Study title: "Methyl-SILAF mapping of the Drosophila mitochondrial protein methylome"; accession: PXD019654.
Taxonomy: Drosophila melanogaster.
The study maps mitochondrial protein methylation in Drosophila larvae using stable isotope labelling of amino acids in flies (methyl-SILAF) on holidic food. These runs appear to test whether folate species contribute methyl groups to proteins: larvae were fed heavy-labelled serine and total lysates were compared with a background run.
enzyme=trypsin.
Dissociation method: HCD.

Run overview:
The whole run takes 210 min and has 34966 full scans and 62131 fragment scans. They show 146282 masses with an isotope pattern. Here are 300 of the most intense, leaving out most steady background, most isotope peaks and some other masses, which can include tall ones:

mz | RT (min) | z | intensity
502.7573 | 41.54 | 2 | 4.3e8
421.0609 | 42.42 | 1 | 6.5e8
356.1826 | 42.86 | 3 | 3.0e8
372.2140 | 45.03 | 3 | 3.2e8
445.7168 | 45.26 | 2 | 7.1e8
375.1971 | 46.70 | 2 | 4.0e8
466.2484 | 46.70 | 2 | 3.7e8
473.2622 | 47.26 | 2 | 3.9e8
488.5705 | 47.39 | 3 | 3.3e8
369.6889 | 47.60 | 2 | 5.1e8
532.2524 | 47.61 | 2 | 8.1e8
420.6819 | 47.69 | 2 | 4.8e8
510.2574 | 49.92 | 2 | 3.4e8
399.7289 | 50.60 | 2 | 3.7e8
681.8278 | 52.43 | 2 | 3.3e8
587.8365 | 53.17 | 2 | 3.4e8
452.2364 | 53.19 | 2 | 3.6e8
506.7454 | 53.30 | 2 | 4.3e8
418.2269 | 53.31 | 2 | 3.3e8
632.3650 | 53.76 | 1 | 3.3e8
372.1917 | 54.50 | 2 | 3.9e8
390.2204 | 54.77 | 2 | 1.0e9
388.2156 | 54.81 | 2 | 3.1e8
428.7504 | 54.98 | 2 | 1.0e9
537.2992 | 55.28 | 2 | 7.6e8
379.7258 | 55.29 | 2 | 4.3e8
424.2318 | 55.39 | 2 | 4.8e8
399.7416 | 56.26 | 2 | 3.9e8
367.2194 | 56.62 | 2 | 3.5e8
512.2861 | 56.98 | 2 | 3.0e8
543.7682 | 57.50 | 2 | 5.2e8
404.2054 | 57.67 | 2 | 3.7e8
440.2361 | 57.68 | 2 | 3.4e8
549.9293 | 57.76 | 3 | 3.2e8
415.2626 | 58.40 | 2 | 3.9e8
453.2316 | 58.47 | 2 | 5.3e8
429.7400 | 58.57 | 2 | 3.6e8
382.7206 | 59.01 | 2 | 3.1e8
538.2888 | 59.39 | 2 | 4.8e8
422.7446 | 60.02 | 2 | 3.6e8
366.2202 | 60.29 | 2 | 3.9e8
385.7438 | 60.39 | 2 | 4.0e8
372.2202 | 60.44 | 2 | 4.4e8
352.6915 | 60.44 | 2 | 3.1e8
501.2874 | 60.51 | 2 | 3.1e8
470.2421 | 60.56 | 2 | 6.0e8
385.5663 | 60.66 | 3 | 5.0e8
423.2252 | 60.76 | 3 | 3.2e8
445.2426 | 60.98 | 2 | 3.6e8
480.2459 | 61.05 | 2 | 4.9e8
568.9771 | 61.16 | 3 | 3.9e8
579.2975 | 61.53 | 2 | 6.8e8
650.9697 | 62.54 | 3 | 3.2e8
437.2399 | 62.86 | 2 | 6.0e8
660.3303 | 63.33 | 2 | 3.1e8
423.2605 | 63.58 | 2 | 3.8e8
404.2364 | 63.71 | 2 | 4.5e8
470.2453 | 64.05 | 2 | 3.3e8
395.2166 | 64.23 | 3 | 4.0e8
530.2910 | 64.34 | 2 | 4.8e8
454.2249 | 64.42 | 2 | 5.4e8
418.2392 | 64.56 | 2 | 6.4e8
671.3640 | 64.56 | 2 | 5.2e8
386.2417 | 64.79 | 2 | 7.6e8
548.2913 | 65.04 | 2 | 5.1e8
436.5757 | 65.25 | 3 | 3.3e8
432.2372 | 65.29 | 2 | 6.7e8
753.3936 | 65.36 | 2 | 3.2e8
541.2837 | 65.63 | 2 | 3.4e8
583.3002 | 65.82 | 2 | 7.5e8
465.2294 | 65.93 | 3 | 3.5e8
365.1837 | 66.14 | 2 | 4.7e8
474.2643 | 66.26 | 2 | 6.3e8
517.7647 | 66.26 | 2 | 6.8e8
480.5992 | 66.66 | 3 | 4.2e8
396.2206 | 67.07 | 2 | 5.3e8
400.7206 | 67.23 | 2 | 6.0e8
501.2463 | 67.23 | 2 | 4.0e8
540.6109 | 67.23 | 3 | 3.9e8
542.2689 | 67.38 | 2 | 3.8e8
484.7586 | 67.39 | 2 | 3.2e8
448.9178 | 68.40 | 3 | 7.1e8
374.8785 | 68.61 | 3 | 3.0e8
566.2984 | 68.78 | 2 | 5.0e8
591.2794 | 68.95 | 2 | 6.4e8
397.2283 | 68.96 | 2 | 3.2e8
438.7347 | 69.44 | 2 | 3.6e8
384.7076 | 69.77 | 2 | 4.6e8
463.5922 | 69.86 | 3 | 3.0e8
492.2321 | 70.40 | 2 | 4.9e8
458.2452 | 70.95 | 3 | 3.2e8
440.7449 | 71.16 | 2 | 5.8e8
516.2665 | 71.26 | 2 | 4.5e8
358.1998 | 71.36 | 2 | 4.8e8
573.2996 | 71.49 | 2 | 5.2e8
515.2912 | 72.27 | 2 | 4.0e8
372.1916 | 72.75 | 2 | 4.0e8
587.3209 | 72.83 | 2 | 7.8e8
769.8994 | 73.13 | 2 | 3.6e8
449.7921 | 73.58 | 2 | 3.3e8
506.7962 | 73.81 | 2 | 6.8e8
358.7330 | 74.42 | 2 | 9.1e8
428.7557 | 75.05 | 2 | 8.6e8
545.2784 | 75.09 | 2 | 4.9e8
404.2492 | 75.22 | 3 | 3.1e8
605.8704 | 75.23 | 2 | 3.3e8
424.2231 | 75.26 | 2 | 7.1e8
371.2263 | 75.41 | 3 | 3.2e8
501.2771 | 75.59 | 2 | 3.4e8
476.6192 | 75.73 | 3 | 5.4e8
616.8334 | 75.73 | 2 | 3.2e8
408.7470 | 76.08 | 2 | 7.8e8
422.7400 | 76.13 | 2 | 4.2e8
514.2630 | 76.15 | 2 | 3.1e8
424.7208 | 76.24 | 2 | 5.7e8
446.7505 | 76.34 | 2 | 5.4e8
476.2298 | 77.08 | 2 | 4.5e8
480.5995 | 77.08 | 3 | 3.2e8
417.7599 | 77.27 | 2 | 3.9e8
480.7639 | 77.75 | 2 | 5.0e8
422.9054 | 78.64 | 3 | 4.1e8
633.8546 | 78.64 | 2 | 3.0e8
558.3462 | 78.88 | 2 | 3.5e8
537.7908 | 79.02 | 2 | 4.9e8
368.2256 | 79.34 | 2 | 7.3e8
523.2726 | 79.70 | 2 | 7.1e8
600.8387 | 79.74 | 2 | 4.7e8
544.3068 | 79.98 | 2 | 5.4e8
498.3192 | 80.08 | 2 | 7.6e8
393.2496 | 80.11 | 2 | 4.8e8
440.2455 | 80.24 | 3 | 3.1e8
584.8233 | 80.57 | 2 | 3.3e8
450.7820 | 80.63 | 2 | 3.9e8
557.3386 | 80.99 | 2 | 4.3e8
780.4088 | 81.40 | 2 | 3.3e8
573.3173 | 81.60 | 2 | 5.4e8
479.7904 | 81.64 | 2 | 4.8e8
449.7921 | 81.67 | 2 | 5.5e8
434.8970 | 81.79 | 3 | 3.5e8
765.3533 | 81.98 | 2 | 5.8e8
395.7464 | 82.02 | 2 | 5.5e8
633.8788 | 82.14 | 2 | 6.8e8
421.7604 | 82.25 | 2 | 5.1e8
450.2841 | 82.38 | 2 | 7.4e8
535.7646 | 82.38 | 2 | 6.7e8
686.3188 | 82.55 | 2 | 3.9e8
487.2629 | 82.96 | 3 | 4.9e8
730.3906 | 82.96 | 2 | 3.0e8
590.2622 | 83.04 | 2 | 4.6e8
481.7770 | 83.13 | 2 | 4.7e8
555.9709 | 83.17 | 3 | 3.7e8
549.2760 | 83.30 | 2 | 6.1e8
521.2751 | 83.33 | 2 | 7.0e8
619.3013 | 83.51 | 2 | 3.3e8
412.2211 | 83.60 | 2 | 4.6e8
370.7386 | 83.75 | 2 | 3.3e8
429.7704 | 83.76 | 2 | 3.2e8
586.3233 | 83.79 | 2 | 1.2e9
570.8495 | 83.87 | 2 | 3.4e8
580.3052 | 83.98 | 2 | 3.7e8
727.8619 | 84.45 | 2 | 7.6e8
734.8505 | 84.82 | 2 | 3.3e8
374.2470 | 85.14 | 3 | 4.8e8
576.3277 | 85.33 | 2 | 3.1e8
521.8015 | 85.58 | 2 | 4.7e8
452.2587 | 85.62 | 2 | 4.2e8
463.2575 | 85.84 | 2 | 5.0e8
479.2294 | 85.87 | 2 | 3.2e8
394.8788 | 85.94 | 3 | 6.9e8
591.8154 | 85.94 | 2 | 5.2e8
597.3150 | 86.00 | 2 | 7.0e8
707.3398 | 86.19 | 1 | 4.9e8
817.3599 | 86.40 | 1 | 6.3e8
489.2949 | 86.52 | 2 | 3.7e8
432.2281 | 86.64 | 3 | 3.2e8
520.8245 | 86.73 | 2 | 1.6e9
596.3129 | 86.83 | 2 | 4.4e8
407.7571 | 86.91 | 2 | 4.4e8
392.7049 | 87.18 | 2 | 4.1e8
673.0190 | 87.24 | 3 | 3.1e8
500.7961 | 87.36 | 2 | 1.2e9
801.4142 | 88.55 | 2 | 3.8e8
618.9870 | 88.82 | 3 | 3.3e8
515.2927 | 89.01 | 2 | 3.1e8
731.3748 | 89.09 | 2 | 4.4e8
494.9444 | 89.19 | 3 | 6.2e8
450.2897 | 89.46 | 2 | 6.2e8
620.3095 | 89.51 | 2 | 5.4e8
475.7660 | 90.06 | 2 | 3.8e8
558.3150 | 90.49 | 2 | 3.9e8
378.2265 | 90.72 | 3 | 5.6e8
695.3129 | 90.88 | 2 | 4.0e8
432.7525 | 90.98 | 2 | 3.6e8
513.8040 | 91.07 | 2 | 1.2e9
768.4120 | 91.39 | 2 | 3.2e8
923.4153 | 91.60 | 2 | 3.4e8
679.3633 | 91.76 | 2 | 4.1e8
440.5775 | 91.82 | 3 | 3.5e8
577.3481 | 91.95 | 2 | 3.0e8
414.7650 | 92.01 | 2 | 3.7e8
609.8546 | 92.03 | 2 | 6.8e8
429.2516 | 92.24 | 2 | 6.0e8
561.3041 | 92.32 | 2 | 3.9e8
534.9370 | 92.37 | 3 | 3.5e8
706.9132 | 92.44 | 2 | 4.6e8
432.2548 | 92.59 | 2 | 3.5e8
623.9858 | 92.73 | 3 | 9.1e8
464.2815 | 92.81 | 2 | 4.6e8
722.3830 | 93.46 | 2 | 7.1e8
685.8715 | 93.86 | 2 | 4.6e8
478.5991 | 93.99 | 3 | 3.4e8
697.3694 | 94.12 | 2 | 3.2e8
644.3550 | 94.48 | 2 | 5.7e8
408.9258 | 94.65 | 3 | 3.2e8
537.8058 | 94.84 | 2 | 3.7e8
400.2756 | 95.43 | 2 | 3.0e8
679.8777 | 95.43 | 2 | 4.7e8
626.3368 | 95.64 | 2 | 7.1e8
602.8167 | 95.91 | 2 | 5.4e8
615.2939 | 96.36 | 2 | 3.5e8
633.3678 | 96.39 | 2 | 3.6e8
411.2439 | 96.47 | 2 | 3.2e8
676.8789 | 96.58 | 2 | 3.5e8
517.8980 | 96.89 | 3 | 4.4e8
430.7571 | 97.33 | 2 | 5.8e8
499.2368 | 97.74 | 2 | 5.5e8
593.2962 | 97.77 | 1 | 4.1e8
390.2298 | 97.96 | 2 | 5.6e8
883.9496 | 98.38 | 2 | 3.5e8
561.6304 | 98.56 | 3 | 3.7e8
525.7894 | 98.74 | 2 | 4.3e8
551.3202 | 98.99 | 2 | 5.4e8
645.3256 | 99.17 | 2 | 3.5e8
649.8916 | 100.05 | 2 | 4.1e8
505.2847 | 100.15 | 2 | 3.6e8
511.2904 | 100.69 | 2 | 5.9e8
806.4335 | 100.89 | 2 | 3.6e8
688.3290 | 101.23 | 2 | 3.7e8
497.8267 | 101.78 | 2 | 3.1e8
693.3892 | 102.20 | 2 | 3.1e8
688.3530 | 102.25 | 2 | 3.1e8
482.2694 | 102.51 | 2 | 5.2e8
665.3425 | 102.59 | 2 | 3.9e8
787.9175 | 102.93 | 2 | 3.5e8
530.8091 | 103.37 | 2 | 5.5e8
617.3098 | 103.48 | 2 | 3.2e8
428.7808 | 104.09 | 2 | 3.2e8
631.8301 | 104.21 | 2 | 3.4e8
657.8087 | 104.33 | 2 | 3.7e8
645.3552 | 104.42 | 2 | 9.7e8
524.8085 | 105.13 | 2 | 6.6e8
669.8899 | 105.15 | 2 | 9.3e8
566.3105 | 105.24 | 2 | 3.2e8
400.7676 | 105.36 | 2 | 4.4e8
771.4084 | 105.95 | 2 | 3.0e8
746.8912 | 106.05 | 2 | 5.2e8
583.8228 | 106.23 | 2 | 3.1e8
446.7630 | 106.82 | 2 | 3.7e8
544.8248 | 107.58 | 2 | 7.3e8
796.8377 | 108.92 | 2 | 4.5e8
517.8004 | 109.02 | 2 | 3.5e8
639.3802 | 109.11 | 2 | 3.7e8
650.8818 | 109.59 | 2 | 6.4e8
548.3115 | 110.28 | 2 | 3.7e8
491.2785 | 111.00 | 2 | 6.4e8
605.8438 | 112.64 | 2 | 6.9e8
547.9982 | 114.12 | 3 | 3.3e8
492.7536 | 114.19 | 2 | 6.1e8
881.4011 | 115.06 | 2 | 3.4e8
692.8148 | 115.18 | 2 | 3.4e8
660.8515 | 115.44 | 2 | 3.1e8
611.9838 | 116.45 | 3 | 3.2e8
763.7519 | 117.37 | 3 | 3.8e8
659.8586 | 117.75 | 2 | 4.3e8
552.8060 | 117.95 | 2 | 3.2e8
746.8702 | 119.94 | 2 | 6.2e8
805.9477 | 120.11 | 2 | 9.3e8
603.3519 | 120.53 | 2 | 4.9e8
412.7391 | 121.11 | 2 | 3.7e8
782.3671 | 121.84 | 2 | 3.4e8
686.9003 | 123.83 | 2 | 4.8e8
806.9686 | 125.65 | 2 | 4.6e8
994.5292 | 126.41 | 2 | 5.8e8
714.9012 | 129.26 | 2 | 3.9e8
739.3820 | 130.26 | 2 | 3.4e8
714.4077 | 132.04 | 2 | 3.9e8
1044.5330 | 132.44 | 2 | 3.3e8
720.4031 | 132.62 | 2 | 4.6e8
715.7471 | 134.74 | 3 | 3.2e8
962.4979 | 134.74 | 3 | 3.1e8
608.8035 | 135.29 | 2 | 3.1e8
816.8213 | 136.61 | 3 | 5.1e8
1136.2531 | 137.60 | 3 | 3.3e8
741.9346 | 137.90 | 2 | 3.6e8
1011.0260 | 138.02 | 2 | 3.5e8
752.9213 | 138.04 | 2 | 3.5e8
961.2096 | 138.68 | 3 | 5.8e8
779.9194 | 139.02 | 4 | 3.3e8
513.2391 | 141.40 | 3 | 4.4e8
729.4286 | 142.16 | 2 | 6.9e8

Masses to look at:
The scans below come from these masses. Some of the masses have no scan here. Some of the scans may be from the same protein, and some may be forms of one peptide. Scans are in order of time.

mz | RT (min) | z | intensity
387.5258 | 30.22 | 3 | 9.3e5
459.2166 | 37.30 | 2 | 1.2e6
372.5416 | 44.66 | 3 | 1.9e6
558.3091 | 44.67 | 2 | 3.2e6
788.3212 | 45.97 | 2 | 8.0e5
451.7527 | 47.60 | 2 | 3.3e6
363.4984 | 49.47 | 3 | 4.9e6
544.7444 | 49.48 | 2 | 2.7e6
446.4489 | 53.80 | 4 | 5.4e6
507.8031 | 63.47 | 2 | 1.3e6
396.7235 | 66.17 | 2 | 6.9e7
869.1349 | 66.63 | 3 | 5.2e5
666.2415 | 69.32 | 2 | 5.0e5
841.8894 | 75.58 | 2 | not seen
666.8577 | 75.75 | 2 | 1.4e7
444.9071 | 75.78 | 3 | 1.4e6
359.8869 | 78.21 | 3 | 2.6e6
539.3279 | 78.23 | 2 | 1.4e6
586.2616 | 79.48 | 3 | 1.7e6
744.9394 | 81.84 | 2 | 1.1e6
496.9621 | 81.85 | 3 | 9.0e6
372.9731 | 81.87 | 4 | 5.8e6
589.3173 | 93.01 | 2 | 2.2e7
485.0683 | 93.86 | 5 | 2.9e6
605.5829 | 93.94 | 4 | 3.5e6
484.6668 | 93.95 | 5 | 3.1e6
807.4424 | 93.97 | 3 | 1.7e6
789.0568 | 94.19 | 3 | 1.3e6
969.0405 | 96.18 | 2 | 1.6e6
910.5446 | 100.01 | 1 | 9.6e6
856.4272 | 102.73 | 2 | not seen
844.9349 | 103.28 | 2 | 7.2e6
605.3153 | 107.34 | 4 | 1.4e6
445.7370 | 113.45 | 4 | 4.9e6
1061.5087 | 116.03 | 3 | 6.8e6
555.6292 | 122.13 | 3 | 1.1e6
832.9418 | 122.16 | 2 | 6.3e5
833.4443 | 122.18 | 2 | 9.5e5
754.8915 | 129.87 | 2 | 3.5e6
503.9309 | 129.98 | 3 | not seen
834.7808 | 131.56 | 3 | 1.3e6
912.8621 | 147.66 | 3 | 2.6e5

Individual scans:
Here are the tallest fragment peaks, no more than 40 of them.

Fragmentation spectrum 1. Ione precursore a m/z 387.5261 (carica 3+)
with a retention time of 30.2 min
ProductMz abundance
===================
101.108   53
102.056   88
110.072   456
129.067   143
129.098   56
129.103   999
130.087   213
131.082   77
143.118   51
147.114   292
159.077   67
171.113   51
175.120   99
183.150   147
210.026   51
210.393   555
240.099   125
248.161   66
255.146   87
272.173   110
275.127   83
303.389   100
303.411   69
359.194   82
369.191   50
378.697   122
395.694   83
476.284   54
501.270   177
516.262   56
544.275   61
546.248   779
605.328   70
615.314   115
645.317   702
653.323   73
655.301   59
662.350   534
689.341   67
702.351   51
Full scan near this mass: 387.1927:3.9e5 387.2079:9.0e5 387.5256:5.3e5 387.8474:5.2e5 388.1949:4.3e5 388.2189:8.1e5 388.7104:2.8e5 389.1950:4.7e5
Likeliest peptide: EQIHHHMTK (high, 99%)
Labelled peaks:
immonium K: 101.108
a1: 102.056
immonium H: 110.072
y1-H2O: 129.103
y1-NH3: 130.087
y1: 147.114
b2-H2O: 240.099
y2: 248.161
y6^2: 395.694
y4: 516.262
b5: 645.317
y5: 653.323

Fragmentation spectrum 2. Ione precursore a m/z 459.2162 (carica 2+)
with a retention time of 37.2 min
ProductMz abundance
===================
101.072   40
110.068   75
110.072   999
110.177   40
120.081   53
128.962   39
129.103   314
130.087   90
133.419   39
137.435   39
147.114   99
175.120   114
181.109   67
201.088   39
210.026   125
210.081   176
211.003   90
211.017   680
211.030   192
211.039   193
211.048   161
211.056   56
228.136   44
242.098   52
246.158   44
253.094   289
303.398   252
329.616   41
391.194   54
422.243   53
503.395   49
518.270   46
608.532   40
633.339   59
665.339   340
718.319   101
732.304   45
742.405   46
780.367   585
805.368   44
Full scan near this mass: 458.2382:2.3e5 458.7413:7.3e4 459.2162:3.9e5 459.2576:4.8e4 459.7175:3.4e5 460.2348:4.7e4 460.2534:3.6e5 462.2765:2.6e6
Likeliest peptide: HDFQTNR (fairly high, 95%)
Labelled peaks:
immonium Q: 101.072
immonium H: 110.072
immonium F: 120.081
y1: 175.120
b2: 253.094
y4: 518.270
y5: 665.339
y6: 780.367

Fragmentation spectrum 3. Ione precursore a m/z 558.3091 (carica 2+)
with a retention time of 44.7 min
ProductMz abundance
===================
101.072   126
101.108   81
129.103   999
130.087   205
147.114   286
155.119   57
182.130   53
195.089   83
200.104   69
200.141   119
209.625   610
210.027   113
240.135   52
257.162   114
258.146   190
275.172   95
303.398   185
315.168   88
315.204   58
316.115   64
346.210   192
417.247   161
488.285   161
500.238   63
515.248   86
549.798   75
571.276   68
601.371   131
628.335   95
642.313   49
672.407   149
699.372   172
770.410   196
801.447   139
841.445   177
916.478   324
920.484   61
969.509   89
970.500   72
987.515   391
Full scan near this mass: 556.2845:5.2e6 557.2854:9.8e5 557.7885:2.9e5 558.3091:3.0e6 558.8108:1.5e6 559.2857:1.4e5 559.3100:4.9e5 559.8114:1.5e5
Likeliest peptide: KQEELNNIK (fairly high, 90%)
Labelled peaks:
immonium Q: 101.072
a1: 101.108
y1-H2O: 129.103
y1-NH3: 130.087
y1: 147.114
b2-NH3: 240.135
b2: 257.162
y4: 488.285
int(QEEL): 500.238
b4: 515.248
p-NH3^2: 549.798
y5: 601.371
b5: 628.335
y7-H2O: 841.445
b8: 969.509
y8: 987.515

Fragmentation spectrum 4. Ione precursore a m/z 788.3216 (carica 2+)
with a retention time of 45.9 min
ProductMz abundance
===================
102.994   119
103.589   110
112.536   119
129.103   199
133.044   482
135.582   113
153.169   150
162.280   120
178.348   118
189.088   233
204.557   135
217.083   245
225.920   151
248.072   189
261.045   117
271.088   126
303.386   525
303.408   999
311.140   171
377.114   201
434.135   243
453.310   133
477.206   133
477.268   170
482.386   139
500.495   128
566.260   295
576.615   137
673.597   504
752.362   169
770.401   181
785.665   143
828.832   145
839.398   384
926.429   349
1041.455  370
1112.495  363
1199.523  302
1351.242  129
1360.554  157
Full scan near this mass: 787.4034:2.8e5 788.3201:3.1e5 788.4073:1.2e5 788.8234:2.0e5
Likeliest peptide: SEC[Carbamidomethyl]SADSSSVC[Carbamidomethyl]SATK (high, 99%)
Labelled peaks:
y1-H2O: 129.103
immonium C(cam): 133.044
a2: 189.088
b2: 217.083
b3: 377.114
int(C[Carbamidomethyl]SAD): 434.135
y5: 566.260
y7: 752.362
y8: 839.398
y9: 926.429
y10: 1041.455
y11: 1112.495
y12: 1199.523

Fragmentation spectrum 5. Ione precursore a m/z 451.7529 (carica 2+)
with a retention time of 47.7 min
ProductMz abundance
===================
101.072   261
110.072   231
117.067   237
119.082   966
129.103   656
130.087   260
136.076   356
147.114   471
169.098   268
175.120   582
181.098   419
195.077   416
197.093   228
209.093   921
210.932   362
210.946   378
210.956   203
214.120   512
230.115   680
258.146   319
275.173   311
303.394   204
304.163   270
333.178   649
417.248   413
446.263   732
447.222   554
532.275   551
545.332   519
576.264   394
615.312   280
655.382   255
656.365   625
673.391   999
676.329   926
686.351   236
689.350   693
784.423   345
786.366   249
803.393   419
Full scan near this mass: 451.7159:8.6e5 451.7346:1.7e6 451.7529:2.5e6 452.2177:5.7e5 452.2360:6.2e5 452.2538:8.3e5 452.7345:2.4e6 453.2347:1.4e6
Likeliest peptide: TQQVLGEK (high, 99%)
Labelled peaks:
immonium Q: 101.072
y1-H2O: 129.103
y1-NH3: 130.087
y1: 147.114
b2: 230.115
y2-H2O: 258.146
y3: 333.178
y4: 446.263
y5: 545.332
y6-H2O: 655.382
y6-NH3: 656.365
y6: 673.391
y7-NH3: 784.423
Probable second peptide in the scan: VNLEGDQK/2 at m/z 451.73, with b2 214.120, y2 275.173, y4 447.222, y5 576.264, y6 689.350, y7 803.393

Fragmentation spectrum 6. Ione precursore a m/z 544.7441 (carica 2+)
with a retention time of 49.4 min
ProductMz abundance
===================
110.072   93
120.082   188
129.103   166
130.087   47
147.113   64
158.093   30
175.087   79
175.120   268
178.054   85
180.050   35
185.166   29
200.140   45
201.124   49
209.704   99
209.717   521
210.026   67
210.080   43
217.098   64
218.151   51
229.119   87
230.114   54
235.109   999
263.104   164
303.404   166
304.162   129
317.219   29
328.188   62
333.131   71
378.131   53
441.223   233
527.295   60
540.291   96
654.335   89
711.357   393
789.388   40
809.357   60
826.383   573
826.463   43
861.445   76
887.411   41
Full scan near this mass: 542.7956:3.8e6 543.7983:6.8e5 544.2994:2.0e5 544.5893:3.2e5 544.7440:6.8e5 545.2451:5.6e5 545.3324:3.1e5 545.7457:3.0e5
Likeliest peptide: DFDGNVHER (high, 99%)
Labelled peaks:
immonium H: 110.072
immonium F: 120.082
y1-NH3: 158.093
y1: 175.120
a2: 235.109
b2: 263.104
y2: 304.162
b3: 378.131
y3: 441.223
y4: 540.291
y5: 654.335
y6: 711.357
y7-NH3: 809.357
y7: 826.383

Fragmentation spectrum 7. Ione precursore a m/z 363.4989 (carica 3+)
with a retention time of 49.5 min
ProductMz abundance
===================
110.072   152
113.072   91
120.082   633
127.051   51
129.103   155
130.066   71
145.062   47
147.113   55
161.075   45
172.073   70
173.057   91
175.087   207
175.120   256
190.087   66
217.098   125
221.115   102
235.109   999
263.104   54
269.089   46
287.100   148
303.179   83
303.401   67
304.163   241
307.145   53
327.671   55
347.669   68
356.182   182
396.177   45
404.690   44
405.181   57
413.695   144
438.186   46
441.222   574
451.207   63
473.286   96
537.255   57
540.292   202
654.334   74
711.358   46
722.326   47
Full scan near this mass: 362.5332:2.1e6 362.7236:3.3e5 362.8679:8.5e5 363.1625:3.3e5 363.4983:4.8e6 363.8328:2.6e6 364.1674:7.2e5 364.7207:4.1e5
The same neutral mass as scan 6, at another charge and at about the same time. Shared peaks include scan 6's b2, y1, y2, y3, y4, y5 and y6.
Likeliest peptide: DFDGNVHER (high, 99%)
Labelled peaks:
immonium H: 110.072
immonium F: 120.082
int(DG-CO): 145.062
int(GN): 172.073
int(DG): 173.057
y1: 175.120
y3^2: 221.115
a2: 235.109
b2: 263.104
int(DGN): 287.100
y2: 304.163
y5^2: 327.671
y6-NH3^2: 347.669
y6^2: 356.182
y7-H2O^2: 404.690
y7-NH3^2: 405.181
y7^2: 413.695
y3: 441.222
y4: 540.292
y5: 654.334
y6: 711.358

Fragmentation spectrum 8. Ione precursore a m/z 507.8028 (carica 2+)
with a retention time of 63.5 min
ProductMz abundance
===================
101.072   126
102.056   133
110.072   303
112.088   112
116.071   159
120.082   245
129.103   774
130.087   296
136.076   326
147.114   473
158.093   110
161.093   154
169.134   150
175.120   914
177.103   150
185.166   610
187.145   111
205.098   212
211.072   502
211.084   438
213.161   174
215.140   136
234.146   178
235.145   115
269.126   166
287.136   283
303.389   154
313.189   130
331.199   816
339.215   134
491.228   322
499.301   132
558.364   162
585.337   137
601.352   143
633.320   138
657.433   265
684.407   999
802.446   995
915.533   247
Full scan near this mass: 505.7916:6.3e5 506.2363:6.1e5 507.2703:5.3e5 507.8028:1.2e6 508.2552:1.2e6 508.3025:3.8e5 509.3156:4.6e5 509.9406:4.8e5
Likeliest peptide: VLSLRDPSK (high, 99%)
Labelled peaks:
immonium R-NH3: 112.088
y1-H2O: 129.103
y1-NH3: 130.087
y1: 147.114
a2: 185.166
b2: 213.161
y2: 234.146
y3-H2O: 313.189
y3: 331.199
b6: 684.407
y7: 802.446
y8: 915.533

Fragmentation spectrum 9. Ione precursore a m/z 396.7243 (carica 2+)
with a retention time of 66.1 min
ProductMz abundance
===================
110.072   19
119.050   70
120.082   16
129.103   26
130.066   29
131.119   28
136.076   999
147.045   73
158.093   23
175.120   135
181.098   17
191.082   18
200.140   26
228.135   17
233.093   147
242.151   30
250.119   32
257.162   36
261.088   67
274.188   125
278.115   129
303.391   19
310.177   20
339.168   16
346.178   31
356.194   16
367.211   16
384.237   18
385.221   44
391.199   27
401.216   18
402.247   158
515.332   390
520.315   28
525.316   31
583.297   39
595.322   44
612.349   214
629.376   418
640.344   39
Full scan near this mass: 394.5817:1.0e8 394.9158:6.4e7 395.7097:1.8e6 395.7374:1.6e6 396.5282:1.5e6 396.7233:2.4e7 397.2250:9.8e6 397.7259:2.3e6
Likeliest peptide: NYLGAVR (medium, 75%) or YNLGAVR (very low, 20%)
These differ by one swap of neighbours.
Labelled peaks under the best match:
immonium Y: 136.076
y1-NH3: 158.093
y1: 175.120
int(GAV): 228.135
int(LGA): 242.151
a2: 250.119
y2-NH3: 257.162
b2-NH3: 261.088
y2: 274.188
b2: 278.115
y4-H2O: 384.237
y4-NH3: 385.221
b3: 391.199
y4: 402.247
y5: 515.332

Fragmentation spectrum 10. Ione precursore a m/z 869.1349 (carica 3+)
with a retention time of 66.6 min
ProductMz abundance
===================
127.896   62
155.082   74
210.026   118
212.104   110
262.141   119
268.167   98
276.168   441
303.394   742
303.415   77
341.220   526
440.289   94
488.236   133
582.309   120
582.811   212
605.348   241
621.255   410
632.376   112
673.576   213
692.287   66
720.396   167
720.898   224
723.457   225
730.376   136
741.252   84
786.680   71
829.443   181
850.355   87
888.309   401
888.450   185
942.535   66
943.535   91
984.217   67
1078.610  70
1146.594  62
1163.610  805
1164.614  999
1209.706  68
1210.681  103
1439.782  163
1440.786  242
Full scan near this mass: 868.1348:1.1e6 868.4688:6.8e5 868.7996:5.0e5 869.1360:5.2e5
Likeliest peptide: none found

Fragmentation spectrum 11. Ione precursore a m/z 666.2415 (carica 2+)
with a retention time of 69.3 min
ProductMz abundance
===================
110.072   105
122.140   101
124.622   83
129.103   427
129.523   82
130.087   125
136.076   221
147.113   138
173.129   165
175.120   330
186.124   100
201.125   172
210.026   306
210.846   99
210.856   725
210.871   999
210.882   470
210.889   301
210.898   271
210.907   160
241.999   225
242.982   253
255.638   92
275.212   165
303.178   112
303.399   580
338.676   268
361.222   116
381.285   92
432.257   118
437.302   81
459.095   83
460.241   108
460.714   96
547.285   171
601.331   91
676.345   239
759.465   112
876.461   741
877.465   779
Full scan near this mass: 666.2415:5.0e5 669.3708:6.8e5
Likeliest peptide: not identified

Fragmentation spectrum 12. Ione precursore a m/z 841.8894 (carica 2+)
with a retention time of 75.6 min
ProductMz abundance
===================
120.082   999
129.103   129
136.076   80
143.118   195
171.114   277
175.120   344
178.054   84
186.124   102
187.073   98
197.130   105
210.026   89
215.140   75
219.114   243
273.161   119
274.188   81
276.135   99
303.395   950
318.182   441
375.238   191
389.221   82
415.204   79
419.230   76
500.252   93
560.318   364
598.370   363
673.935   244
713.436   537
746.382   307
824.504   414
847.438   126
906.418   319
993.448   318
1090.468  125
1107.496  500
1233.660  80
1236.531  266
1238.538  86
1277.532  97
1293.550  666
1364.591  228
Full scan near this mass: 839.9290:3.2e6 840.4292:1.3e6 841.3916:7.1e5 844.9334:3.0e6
Likeliest peptide: GIFAGENSC[Carbamidomethyl]GEGQTVR picked at isotope +1 (high, 99%)
Labelled peaks:
immonium F: 120.082
a2: 143.118
b2: 171.114
y1: 175.120
int(GE): 187.073
int(FA): 219.114
y2: 274.188
int(FAG): 276.135
b3: 318.182
y3: 375.238
b4: 389.221
y5: 560.318
y7: 746.382
y8: 906.418
y9: 993.448
y10-NH3: 1090.468
y10: 1107.496
y11: 1236.531
y12: 1293.550
y13: 1364.591

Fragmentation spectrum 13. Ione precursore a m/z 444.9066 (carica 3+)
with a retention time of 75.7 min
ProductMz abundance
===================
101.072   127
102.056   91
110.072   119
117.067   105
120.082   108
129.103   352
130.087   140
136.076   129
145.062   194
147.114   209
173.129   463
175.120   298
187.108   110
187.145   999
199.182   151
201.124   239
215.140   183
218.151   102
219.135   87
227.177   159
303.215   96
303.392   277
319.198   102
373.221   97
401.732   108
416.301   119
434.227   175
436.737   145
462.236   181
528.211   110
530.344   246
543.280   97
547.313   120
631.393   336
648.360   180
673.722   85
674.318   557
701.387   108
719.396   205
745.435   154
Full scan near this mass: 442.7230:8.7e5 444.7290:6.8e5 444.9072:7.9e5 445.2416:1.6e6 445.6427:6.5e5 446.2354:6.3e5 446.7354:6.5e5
Likeliest peptide: TVVNEAATLDTAK (high, 99%)
Labelled peaks:
immonium E: 102.056
y1-H2O: 129.103
y1-NH3: 130.087
y1: 147.114
a2: 173.129
b2: 201.124
y2: 218.151
y3: 319.198
y4: 434.227
b5: 543.280
y5: 547.313
y6: 648.360
y7-H2O: 701.387
y7: 719.396

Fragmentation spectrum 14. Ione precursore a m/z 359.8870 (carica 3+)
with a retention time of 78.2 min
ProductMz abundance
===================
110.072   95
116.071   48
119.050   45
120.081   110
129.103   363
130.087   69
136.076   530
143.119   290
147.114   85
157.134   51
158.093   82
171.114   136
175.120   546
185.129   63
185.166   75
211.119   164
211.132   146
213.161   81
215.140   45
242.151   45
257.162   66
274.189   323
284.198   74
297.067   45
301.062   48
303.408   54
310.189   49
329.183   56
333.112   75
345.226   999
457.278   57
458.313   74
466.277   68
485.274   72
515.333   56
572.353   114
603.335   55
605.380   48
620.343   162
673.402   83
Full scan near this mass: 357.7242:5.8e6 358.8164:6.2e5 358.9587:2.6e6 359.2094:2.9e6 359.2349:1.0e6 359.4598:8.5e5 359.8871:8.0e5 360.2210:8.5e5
Likeliest peptide: YKLTGGLAVR (high, 98%)
Labelled peaks:
immonium Y: 136.076
int(GL-CO): 143.119
int(LA-CO): 157.134
y1-NH3: 158.093
int(GL): 171.114
y1: 175.120
int(LA): 185.129
int(LT): 215.140
int(GLA): 242.151
y2-NH3: 257.162
y2: 274.189
int(LAV): 284.198
int(LTGG): 329.183
y3: 345.226
y4: 458.313
y5: 515.333
y6: 572.353
b6: 620.343
y7: 673.402

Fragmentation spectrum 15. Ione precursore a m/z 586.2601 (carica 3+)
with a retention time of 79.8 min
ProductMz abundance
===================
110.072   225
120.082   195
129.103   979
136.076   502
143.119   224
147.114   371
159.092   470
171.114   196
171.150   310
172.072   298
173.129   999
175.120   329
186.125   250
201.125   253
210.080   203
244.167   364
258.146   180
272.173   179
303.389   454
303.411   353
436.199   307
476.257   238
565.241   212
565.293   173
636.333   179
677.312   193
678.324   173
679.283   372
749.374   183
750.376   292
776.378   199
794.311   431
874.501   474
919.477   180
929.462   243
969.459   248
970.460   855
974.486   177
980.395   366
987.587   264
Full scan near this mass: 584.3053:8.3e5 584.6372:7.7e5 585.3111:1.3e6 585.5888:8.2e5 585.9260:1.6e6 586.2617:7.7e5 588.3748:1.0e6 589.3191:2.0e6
Likeliest peptide: YKGPC[Carbamidomethyl]AVWDNETC[Carbamidomethyl]R picked at isotope +1 (high, 99%)
Labelled peaks:
immonium Y: 136.076
immonium W: 159.092
y1: 175.120
y3: 436.199
y4: 565.241
b6: 677.312
y5: 679.283
b7: 776.378
y6: 794.311
y7: 980.395

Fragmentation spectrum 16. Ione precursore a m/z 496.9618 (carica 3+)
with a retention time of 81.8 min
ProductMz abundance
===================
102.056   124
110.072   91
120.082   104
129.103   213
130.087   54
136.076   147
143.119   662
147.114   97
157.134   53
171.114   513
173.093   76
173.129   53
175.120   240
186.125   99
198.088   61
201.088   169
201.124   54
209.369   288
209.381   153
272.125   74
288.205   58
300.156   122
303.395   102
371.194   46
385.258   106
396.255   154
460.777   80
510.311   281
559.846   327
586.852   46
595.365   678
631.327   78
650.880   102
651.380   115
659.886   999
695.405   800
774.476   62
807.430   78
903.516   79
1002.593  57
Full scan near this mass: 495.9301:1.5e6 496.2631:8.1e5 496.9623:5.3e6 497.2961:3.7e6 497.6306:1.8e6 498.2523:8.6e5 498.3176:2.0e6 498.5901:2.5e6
Likeliest peptide: VAEAVVEHLRPIR (high, 99%)
Labelled peaks:
immonium E: 102.056
immonium H: 110.072
a2: 143.119
b2: 171.114
int(AE-CO): 173.093
y1: 175.120
int(AE): 201.088
int(AEA): 272.125
y2: 288.205
b3: 300.156
b4: 371.194
y3: 385.258
y6^2: 396.255
y7^2: 460.777
y8^2: 510.311
y9^2: 559.846
y10-NH3^2: 586.852
y10^2: 595.365
y11-H2O^2: 650.880
y11-H2O^2 M+1: 651.380
y11^2: 659.886
y12^2: 695.405
y6-NH3: 774.476
y7-NH3: 903.516
y8-NH3: 1002.593

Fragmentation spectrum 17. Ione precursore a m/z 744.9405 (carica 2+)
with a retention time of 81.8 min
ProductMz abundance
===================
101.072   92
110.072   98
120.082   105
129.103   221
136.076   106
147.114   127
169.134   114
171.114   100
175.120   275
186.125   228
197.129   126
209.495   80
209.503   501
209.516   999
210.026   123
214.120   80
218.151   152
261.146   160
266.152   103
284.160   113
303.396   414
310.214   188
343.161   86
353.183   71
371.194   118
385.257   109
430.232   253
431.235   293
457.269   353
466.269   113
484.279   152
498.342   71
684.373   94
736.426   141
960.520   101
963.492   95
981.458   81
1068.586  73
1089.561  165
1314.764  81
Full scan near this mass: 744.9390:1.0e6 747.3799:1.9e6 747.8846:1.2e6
Same neutral mass as scan 16, in a different charge state and at about the same time. The peaks in common include scan 16's b2, b4, y1 and y3.
Likeliest peptide: VAEAVVEHLRPIR (fairly high, 90%)
Labelled peaks:
immonium H: 110.072
b2: 171.114
y1: 175.120
b4-H2O: 353.183
b4: 371.194
y3: 385.257
p-NH3^2: 736.426
b12: 1314.764

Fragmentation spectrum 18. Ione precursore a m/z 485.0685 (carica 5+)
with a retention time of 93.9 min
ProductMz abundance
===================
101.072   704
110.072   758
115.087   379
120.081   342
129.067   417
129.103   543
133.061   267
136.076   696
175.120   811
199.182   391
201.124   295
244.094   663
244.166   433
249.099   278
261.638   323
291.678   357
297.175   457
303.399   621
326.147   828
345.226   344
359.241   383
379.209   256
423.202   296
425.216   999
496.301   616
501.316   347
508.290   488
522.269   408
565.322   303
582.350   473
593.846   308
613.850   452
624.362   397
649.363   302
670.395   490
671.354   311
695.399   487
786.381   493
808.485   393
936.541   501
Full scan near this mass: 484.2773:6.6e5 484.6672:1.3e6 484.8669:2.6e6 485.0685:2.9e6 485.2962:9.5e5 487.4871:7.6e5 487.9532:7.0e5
Likeliest peptide: STHVPVGADQIQHIQLAQHLAR picked at isotope +2 (high, 98%)
Labelled peaks:
immonium Q: 101.072
immonium H: 110.072
int(GA): 129.067
y1: 175.120
int(DQ): 244.094
b5^2: 261.638
b3: 326.147
y3: 359.241
int(IQH): 379.209
b4: 425.216
y4: 496.301
b5: 522.269
y10^2: 593.846
y5: 624.362
y11-NH3^2: 649.363
y6: 695.399
y7: 808.485
y8: 936.541

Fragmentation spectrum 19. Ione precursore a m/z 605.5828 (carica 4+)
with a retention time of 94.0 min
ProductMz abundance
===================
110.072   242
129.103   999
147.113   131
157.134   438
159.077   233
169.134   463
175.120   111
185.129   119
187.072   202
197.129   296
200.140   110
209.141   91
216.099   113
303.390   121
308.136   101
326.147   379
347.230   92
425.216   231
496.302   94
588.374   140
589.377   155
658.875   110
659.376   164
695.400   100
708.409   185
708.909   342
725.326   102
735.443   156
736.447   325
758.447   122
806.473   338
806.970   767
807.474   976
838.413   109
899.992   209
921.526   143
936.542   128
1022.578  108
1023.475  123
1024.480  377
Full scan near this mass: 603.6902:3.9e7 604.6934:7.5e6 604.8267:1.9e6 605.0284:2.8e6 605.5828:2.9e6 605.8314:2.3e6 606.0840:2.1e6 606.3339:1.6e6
Likeliest peptide: STHVPVGADQIQHIQLAQHLAR (fairly high, 90%)
Labelled peaks:
immonium H: 110.072
y1: 175.120
b3-H2O: 308.136
b3: 326.147
b4: 425.216
y4: 496.302
y6: 695.400
y16^2: 899.992
y8: 936.542

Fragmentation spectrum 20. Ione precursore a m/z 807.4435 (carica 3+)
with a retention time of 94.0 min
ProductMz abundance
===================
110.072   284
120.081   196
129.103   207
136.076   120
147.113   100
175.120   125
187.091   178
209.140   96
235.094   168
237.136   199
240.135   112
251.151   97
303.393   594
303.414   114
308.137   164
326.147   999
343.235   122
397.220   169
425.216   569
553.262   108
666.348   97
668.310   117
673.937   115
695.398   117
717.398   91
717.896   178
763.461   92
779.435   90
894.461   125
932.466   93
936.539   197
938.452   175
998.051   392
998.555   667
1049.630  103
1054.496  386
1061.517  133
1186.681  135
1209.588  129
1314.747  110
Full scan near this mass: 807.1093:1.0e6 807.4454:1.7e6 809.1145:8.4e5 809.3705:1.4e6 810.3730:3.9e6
Likeliest peptide: STHVPVGADQIQHIQLAQHLAR picked at isotope +1 (fairly high, 90%)
Labelled peaks:
immonium H: 110.072
y1: 175.120
b3-H2O: 308.137
b3: 326.147
a4: 397.220
b4: 425.216
y6: 695.398
y8: 936.539
y18^2: 998.051
y18^2 M+1: 998.555
y9: 1049.630
y10: 1186.681
y11: 1314.747

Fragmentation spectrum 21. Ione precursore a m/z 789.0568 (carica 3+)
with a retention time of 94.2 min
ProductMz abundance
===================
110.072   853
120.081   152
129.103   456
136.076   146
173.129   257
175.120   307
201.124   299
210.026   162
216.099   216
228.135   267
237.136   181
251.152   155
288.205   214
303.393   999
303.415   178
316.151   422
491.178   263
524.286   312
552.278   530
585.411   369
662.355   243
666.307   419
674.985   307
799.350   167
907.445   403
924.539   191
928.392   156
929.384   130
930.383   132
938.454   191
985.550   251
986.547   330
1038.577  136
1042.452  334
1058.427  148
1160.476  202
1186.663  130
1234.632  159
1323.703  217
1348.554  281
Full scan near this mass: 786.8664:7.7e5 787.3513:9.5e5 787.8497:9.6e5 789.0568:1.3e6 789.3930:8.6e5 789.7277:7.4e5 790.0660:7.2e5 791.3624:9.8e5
Likeliest peptide: TVDVHPDYDPSTNSHDLAIIR (fairly high, 90%)
Labelled peaks:
immonium H: 110.072
immonium Y: 136.076
a2: 173.129
y1: 175.120
b2: 201.124
int(TN): 216.099
int(VH): 237.136
y2: 288.205
b3: 316.151
int(PDYD): 491.178
a5: 524.286
b5: 552.278
y5: 585.411
y12^2: 662.355
y16^2: 907.445
y8: 924.539
y9: 1038.577
b9: 1042.452
y12: 1323.703

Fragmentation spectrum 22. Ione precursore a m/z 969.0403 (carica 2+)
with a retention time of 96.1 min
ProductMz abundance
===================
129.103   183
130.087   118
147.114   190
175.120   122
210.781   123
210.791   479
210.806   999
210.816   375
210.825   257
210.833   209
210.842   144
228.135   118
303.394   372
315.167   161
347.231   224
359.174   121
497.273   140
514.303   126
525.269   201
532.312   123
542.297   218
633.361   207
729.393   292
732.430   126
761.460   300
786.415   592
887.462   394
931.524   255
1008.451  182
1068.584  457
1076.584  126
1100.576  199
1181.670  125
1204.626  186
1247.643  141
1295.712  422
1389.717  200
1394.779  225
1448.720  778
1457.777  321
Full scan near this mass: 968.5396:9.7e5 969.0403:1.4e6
Likeliest peptide: AGVSNLVNIHAQVTGQSIK picked at isotope +1 (high, 99%)
Labelled peaks:
y1-H2O: 129.103
y1-NH3: 130.087
y1: 147.114
b3: 228.135
b4: 315.167
y3: 347.231
y5-H2O: 514.303
b6-NH3: 525.269
y5: 532.312
b6: 542.297
y6: 633.361
y7: 732.430
b16-H2O^2: 786.415
y9: 931.524
y10: 1068.584
b11: 1076.584
y11: 1181.670
y12: 1295.712
y13: 1394.779

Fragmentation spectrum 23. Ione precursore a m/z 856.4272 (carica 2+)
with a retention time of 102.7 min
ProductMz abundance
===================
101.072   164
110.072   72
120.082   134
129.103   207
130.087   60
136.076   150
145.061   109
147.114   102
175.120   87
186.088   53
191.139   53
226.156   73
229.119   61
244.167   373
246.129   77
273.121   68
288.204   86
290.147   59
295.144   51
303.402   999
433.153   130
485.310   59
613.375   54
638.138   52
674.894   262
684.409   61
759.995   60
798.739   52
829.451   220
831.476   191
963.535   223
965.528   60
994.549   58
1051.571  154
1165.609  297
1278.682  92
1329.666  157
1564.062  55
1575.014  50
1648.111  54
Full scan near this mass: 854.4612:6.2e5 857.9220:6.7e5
Likeliest peptide: SGQC[Carbamidomethyl]LNGYFAQQLPK picked at isotope +1 (high, 99%)
Labelled peaks:
immonium Q: 101.072
immonium F: 120.082
y1-H2O: 129.103
y1-NH3: 130.087
immonium Y: 136.076
b2: 145.061
y1: 147.114
y2-H2O: 226.156
y2: 244.167
b3: 273.121
b4: 433.153
y4: 485.310
y5: 613.375
y6: 684.409
y7: 831.476
y8: 994.549
y9: 1051.571
y10: 1165.609
y11: 1278.682

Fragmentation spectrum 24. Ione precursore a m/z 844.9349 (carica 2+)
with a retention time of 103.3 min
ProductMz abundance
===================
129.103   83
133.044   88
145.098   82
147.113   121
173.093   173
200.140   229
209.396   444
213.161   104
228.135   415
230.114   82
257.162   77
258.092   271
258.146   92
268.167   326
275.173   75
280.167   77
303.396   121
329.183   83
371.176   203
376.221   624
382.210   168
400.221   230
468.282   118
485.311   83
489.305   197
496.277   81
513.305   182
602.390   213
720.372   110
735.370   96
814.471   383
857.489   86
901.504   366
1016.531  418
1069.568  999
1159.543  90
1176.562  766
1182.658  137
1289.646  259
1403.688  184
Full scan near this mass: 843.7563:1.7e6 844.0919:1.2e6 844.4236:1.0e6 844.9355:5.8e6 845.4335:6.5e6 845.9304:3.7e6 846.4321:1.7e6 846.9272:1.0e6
Likeliest peptide: ATINLC[Carbamidomethyl]DSPDLITQK (high, 99%)
Labelled peaks:
y1-H2O: 129.103
immonium C(cam): 133.044
a2: 145.098
y1: 147.113
b2: 173.093
int(IN-CO): 200.140
int(IN): 228.135
int(TQ): 230.114
y2-H2O: 257.162
y2-NH3: 258.146
b3-H2O: 268.167
y2: 275.173
int(TIN): 329.183
y3: 376.221
b4-H2O: 382.210
b4: 400.221
a5: 485.311
y4: 489.305
b5-NH3: 496.277
b5: 513.305
y5: 602.390
y7: 814.471
y8: 901.504
y9: 1016.531
y10-NH3: 1159.543
y10: 1176.562
y11: 1289.646
y12: 1403.688

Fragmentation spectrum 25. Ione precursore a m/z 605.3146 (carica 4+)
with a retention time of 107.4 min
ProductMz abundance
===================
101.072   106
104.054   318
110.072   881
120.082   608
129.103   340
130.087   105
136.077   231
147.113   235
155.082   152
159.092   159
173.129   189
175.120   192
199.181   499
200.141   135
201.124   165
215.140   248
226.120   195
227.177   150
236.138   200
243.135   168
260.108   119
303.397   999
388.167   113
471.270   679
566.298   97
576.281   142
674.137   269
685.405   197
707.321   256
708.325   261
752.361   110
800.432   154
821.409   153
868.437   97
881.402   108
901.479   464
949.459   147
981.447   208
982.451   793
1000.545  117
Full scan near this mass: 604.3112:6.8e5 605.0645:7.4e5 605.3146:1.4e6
Likeliest peptide: QALSIHEEGALMHVTDTLPQAR picked at isotope +1 (fairly high, 90%)
Labelled peaks:
a1: 101.072
immonium M: 104.054
immonium H: 110.072
y1: 175.120
y4^2: 236.138
y4: 471.270
b11-H2O^2: 566.298
y6: 685.405
y7: 800.432
y8: 901.479
y9: 1000.545

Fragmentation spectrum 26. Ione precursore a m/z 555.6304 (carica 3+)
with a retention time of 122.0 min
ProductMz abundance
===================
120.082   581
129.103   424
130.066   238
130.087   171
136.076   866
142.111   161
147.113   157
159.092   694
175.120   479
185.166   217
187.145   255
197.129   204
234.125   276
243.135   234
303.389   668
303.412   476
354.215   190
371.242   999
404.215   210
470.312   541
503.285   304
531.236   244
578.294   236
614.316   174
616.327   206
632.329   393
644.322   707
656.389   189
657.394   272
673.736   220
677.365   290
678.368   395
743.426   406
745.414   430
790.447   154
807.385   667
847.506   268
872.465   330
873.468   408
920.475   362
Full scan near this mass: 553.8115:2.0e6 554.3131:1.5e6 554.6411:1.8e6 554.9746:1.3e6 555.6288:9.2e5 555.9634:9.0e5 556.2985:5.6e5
Likeliest peptide: RNEMIYLLEVGAEK (high, 99%)
Labelled peaks:
y1-H2O: 129.103
y1-NH3: 130.087
immonium Y: 136.076
y1: 147.113
y4: 404.215
y5: 503.285
b4: 531.236
y6-H2O: 614.316
a5: 616.327
y6: 632.329
b5: 644.322
y7: 745.414
b6: 807.385
b7: 920.475
Probable second peptide in the scan: KTYGQVLESWVPVR/3 at m/z 554.64, with y1 175.120, y3 371.242, y4 470.312, b5 578.294, y5 656.389, b6 677.365, y6 743.426, b7 790.447, y7 872.465

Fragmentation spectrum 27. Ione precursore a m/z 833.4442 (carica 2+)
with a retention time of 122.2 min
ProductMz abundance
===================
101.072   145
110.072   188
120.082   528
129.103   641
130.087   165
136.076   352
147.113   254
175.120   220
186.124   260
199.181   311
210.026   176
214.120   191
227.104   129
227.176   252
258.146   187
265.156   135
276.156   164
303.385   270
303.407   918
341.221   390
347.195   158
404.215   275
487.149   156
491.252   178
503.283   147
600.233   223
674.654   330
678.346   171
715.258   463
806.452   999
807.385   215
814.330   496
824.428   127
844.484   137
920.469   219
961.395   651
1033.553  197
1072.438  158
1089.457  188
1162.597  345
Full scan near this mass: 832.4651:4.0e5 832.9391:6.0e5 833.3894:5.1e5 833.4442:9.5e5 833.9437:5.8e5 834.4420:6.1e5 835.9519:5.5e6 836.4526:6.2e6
Likeliest peptide: RNEMIYLLEVGAEK picked at isotope +1 (high, 99%)
Labelled peaks:
y1-H2O: 129.103
y1-NH3: 130.087
immonium Y: 136.076
y1: 147.113
y2-H2O: 258.146
y2: 276.156
y3: 347.195
y4: 404.215
y5: 503.283
b6: 807.385
p-NH3^2: 824.428
b7: 920.469
b8: 1033.553
b9: 1162.597

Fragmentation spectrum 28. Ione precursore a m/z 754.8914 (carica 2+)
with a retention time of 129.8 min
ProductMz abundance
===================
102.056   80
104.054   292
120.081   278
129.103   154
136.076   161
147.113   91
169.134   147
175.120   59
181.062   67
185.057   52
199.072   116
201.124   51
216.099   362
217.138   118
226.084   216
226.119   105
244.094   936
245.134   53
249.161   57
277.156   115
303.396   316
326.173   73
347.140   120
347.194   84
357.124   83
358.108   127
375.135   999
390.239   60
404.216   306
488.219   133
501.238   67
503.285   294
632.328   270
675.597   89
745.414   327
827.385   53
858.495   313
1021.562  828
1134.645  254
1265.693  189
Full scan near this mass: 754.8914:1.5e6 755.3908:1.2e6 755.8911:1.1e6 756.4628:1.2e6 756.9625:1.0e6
Relative to scan 26, the neutral mass is about 156.10 Da lighter. Shared peaks include scan 26's y1, y4, y5, y6 and y7. Moved by the same mass: that scan's b4 to 375.135 (b3 here), b5 to 488.219 (b4 here).
Likeliest peptide: NEMIYLLEVGAEK (high, 99%)
Labelled peaks:
immonium E: 102.056
immonium M: 104.054
y1-H2O: 129.103
immonium Y: 136.076
y1: 147.113
a2: 216.099
int(MI-CO): 217.138
b2-H2O: 226.084
b2: 244.094
int(MI): 245.134
int(IY-CO): 249.161
int(IY): 277.156
a3: 347.140
y3: 347.194
b3-H2O: 357.124
b3-NH3: 358.108
b3: 375.135
int(IYL): 390.239
y4: 404.216
b4: 488.219
y5: 503.285
y6: 632.328
y7: 745.414
y8: 858.495
y9: 1021.562
y10: 1134.645
y11: 1265.693

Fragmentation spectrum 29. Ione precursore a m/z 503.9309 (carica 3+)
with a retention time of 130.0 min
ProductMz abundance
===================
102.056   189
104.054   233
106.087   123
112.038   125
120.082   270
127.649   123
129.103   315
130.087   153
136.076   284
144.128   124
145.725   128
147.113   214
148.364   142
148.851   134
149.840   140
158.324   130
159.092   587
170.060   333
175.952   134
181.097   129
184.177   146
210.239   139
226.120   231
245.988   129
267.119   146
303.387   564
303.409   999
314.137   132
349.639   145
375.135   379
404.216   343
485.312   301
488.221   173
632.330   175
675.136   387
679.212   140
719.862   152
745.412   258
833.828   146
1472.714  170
Likeliest peptide: NEMIYLLEVGAEK picked at isotope +1 (high, 99%)
Labelled peaks:
immonium E: 102.056
immonium M: 104.054
y1-H2O: 129.103
y1-NH3: 130.087
immonium Y: 136.076
y1: 147.113
b3: 375.135
y4: 404.216
b4: 488.221
y6: 632.330
y7: 745.412

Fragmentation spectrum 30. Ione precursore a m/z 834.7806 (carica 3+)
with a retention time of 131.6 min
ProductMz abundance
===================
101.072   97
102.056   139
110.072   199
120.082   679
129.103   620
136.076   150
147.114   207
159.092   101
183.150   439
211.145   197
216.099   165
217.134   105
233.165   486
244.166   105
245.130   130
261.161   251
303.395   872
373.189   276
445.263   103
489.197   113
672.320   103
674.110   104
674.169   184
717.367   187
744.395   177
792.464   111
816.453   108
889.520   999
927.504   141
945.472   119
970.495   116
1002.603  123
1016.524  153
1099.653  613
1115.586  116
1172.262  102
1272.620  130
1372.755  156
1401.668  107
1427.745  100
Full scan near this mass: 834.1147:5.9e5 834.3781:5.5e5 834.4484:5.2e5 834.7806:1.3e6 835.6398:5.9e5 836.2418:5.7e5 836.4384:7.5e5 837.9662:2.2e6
Likeliest peptide: VKAGEWELGSTNEPLPFQLTGVK picked at isotope +2 (fairly high, 90%)
Labelled peaks:
immonium Q: 101.072
immonium E: 102.056
immonium F: 120.082
y1-H2O: 129.103
y1: 147.114
immonium W: 159.092
b2-NH3: 211.145
int(PFQ): 373.189
y8^2: 445.263
y7: 792.464
y8: 889.520
b9: 970.495
y9: 1002.603
y10: 1099.653
b12: 1272.620
b13: 1401.668

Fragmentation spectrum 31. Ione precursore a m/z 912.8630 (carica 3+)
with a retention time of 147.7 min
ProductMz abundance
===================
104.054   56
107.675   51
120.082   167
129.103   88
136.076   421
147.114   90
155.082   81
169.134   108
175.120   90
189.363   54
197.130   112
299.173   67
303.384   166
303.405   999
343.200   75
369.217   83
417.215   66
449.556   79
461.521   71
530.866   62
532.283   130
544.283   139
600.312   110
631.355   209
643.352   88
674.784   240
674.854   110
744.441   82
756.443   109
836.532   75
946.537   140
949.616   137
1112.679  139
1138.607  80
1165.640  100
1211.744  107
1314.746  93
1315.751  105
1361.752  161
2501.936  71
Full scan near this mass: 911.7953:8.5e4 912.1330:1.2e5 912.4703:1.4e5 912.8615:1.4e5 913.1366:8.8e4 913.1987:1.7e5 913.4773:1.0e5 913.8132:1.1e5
Likeliest peptide: LLKDVPLGLYVYPVLQAADIMLYK picked at isotope +1 (fairly high, 90%)
Labelled peaks:
immonium M: 104.054
y1-H2O: 129.103
immonium Y: 136.076
y1: 147.114
b3-H2O^2: 169.134
int(KDV): 343.200
b8: 836.532
b9: 949.616
b10: 1112.679
y10: 1165.640
b11: 1211.744
y12: 1361.752

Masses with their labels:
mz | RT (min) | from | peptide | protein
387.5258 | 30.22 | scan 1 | EQIHHHMTK | TrpRS-m
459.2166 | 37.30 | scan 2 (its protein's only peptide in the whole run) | HDFQTNR | LYR motif-containing protein 2 (Q6IGM9) (rests on one peptide)
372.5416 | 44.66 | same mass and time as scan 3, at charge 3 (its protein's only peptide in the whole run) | KQEELNNIK | Sf3b6 (rests on one peptide)
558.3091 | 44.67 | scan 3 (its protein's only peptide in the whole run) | KQEELNNIK | Sf3b6 (rests on one peptide)
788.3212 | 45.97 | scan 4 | SEC[Carbamidomethyl]SADSSSVC[Carbamidomethyl]SATK | scaf
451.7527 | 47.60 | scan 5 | TQQVLGEK | RpS3
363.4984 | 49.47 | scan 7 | DFDGNVHER | TrpRS-m
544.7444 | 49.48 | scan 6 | DFDGNVHER | TrpRS-m
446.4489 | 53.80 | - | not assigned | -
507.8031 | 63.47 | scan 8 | VLSLRDPSK | TrpRS-m
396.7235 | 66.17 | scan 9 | NYLGAVR (uncertain) | TrpRS-m, if the peptide is right
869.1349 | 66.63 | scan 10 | not assigned | -
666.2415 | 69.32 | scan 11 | not assigned | -
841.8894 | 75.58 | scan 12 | GIFAGENSC[Carbamidomethyl]GEGQTVR picked at isotope +1 | scaf
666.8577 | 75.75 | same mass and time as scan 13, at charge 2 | TVVNEAATLDTAK | TrpRS-m
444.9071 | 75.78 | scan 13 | TVVNEAATLDTAK | TrpRS-m
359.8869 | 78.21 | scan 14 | YKLTGGLAVR | RpS3
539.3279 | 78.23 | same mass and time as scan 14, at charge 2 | YKLTGGLAVR | RpS3
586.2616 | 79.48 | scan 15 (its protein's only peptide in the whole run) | YKGPC[Carbamidomethyl]AVWDNETC[Carbamidomethyl]R picked at isotope +1 | Drs (rests on one peptide)
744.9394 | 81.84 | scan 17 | VAEAVVEHLRPIR | TrpRS-m
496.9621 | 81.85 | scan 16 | VAEAVVEHLRPIR | TrpRS-m
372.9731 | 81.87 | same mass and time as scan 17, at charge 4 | VAEAVVEHLRPIR | TrpRS-m
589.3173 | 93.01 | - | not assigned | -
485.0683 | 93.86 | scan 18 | STHVPVGADQIQHIQLAQHLAR picked at isotope +2 | TrpRS-m
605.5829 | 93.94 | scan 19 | STHVPVGADQIQHIQLAQHLAR | TrpRS-m
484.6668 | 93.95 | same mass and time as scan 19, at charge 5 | STHVPVGADQIQHIQLAQHLAR | TrpRS-m
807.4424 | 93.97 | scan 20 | STHVPVGADQIQHIQLAQHLAR picked at isotope +1 | TrpRS-m
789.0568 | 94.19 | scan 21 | TVDVHPDYDPSTNSHDLAIIR | scaf
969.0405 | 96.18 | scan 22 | AGVSNLVNIHAQVTGQSIK picked at isotope +1 | TrpRS-m
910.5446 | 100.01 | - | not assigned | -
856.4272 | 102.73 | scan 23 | SGQC[Carbamidomethyl]LNGYFAQQLPK picked at isotope +1 | scaf
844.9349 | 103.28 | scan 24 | ATINLC[Carbamidomethyl]DSPDLITQK | TrpRS-m
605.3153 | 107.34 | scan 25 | QALSIHEEGALMHVTDTLPQAR picked at isotope +1 | scaf
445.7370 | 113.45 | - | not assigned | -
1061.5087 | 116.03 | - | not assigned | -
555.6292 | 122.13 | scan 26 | RNEMIYLLEVGAEK | TrpRS-m
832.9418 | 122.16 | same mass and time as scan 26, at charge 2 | RNEMIYLLEVGAEK | TrpRS-m
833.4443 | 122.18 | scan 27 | RNEMIYLLEVGAEK picked at isotope +1 | TrpRS-m
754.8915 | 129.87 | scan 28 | NEMIYLLEVGAEK | TrpRS-m
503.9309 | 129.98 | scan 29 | NEMIYLLEVGAEK picked at isotope +1 | TrpRS-m
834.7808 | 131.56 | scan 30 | VKAGEWELGSTNEPLPFQLTGVK picked at isotope +2 | scaf
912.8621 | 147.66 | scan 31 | LLKDVPLGLYVYPVLQAADIMLYK picked at isotope +1 | TrpRS-m

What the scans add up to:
- Scans 1, 6, 7, 8, 13, 16, 17, 18, 19, 20, 22, 24, 26, 27, 28, 29 and 31: 11 peptides of Tryptophan--tRNA ligase, mitochondrial (TrpRS-m, Q9VVL8). These scans cover residues 193-238, 263-271, 282-296, 316-347, 352-387 and 438-446 of its 665 residues. Scan 9 may belong here too.
- Scans 4, 12, 21, 23, 25 and 30: 6 peptides of Inactive serine protease scarface (scaf, Q7K5M0). These scans cover residues 93-107, 477-520, 555-591 and 615-630 of its 655 residues.
- Scans 5 and 14: 2 peptides of Small ribosomal subunit protein uS3 (RpS3, Q06559). These scans cover residues 57-64 and 109-118 of its 246 residues.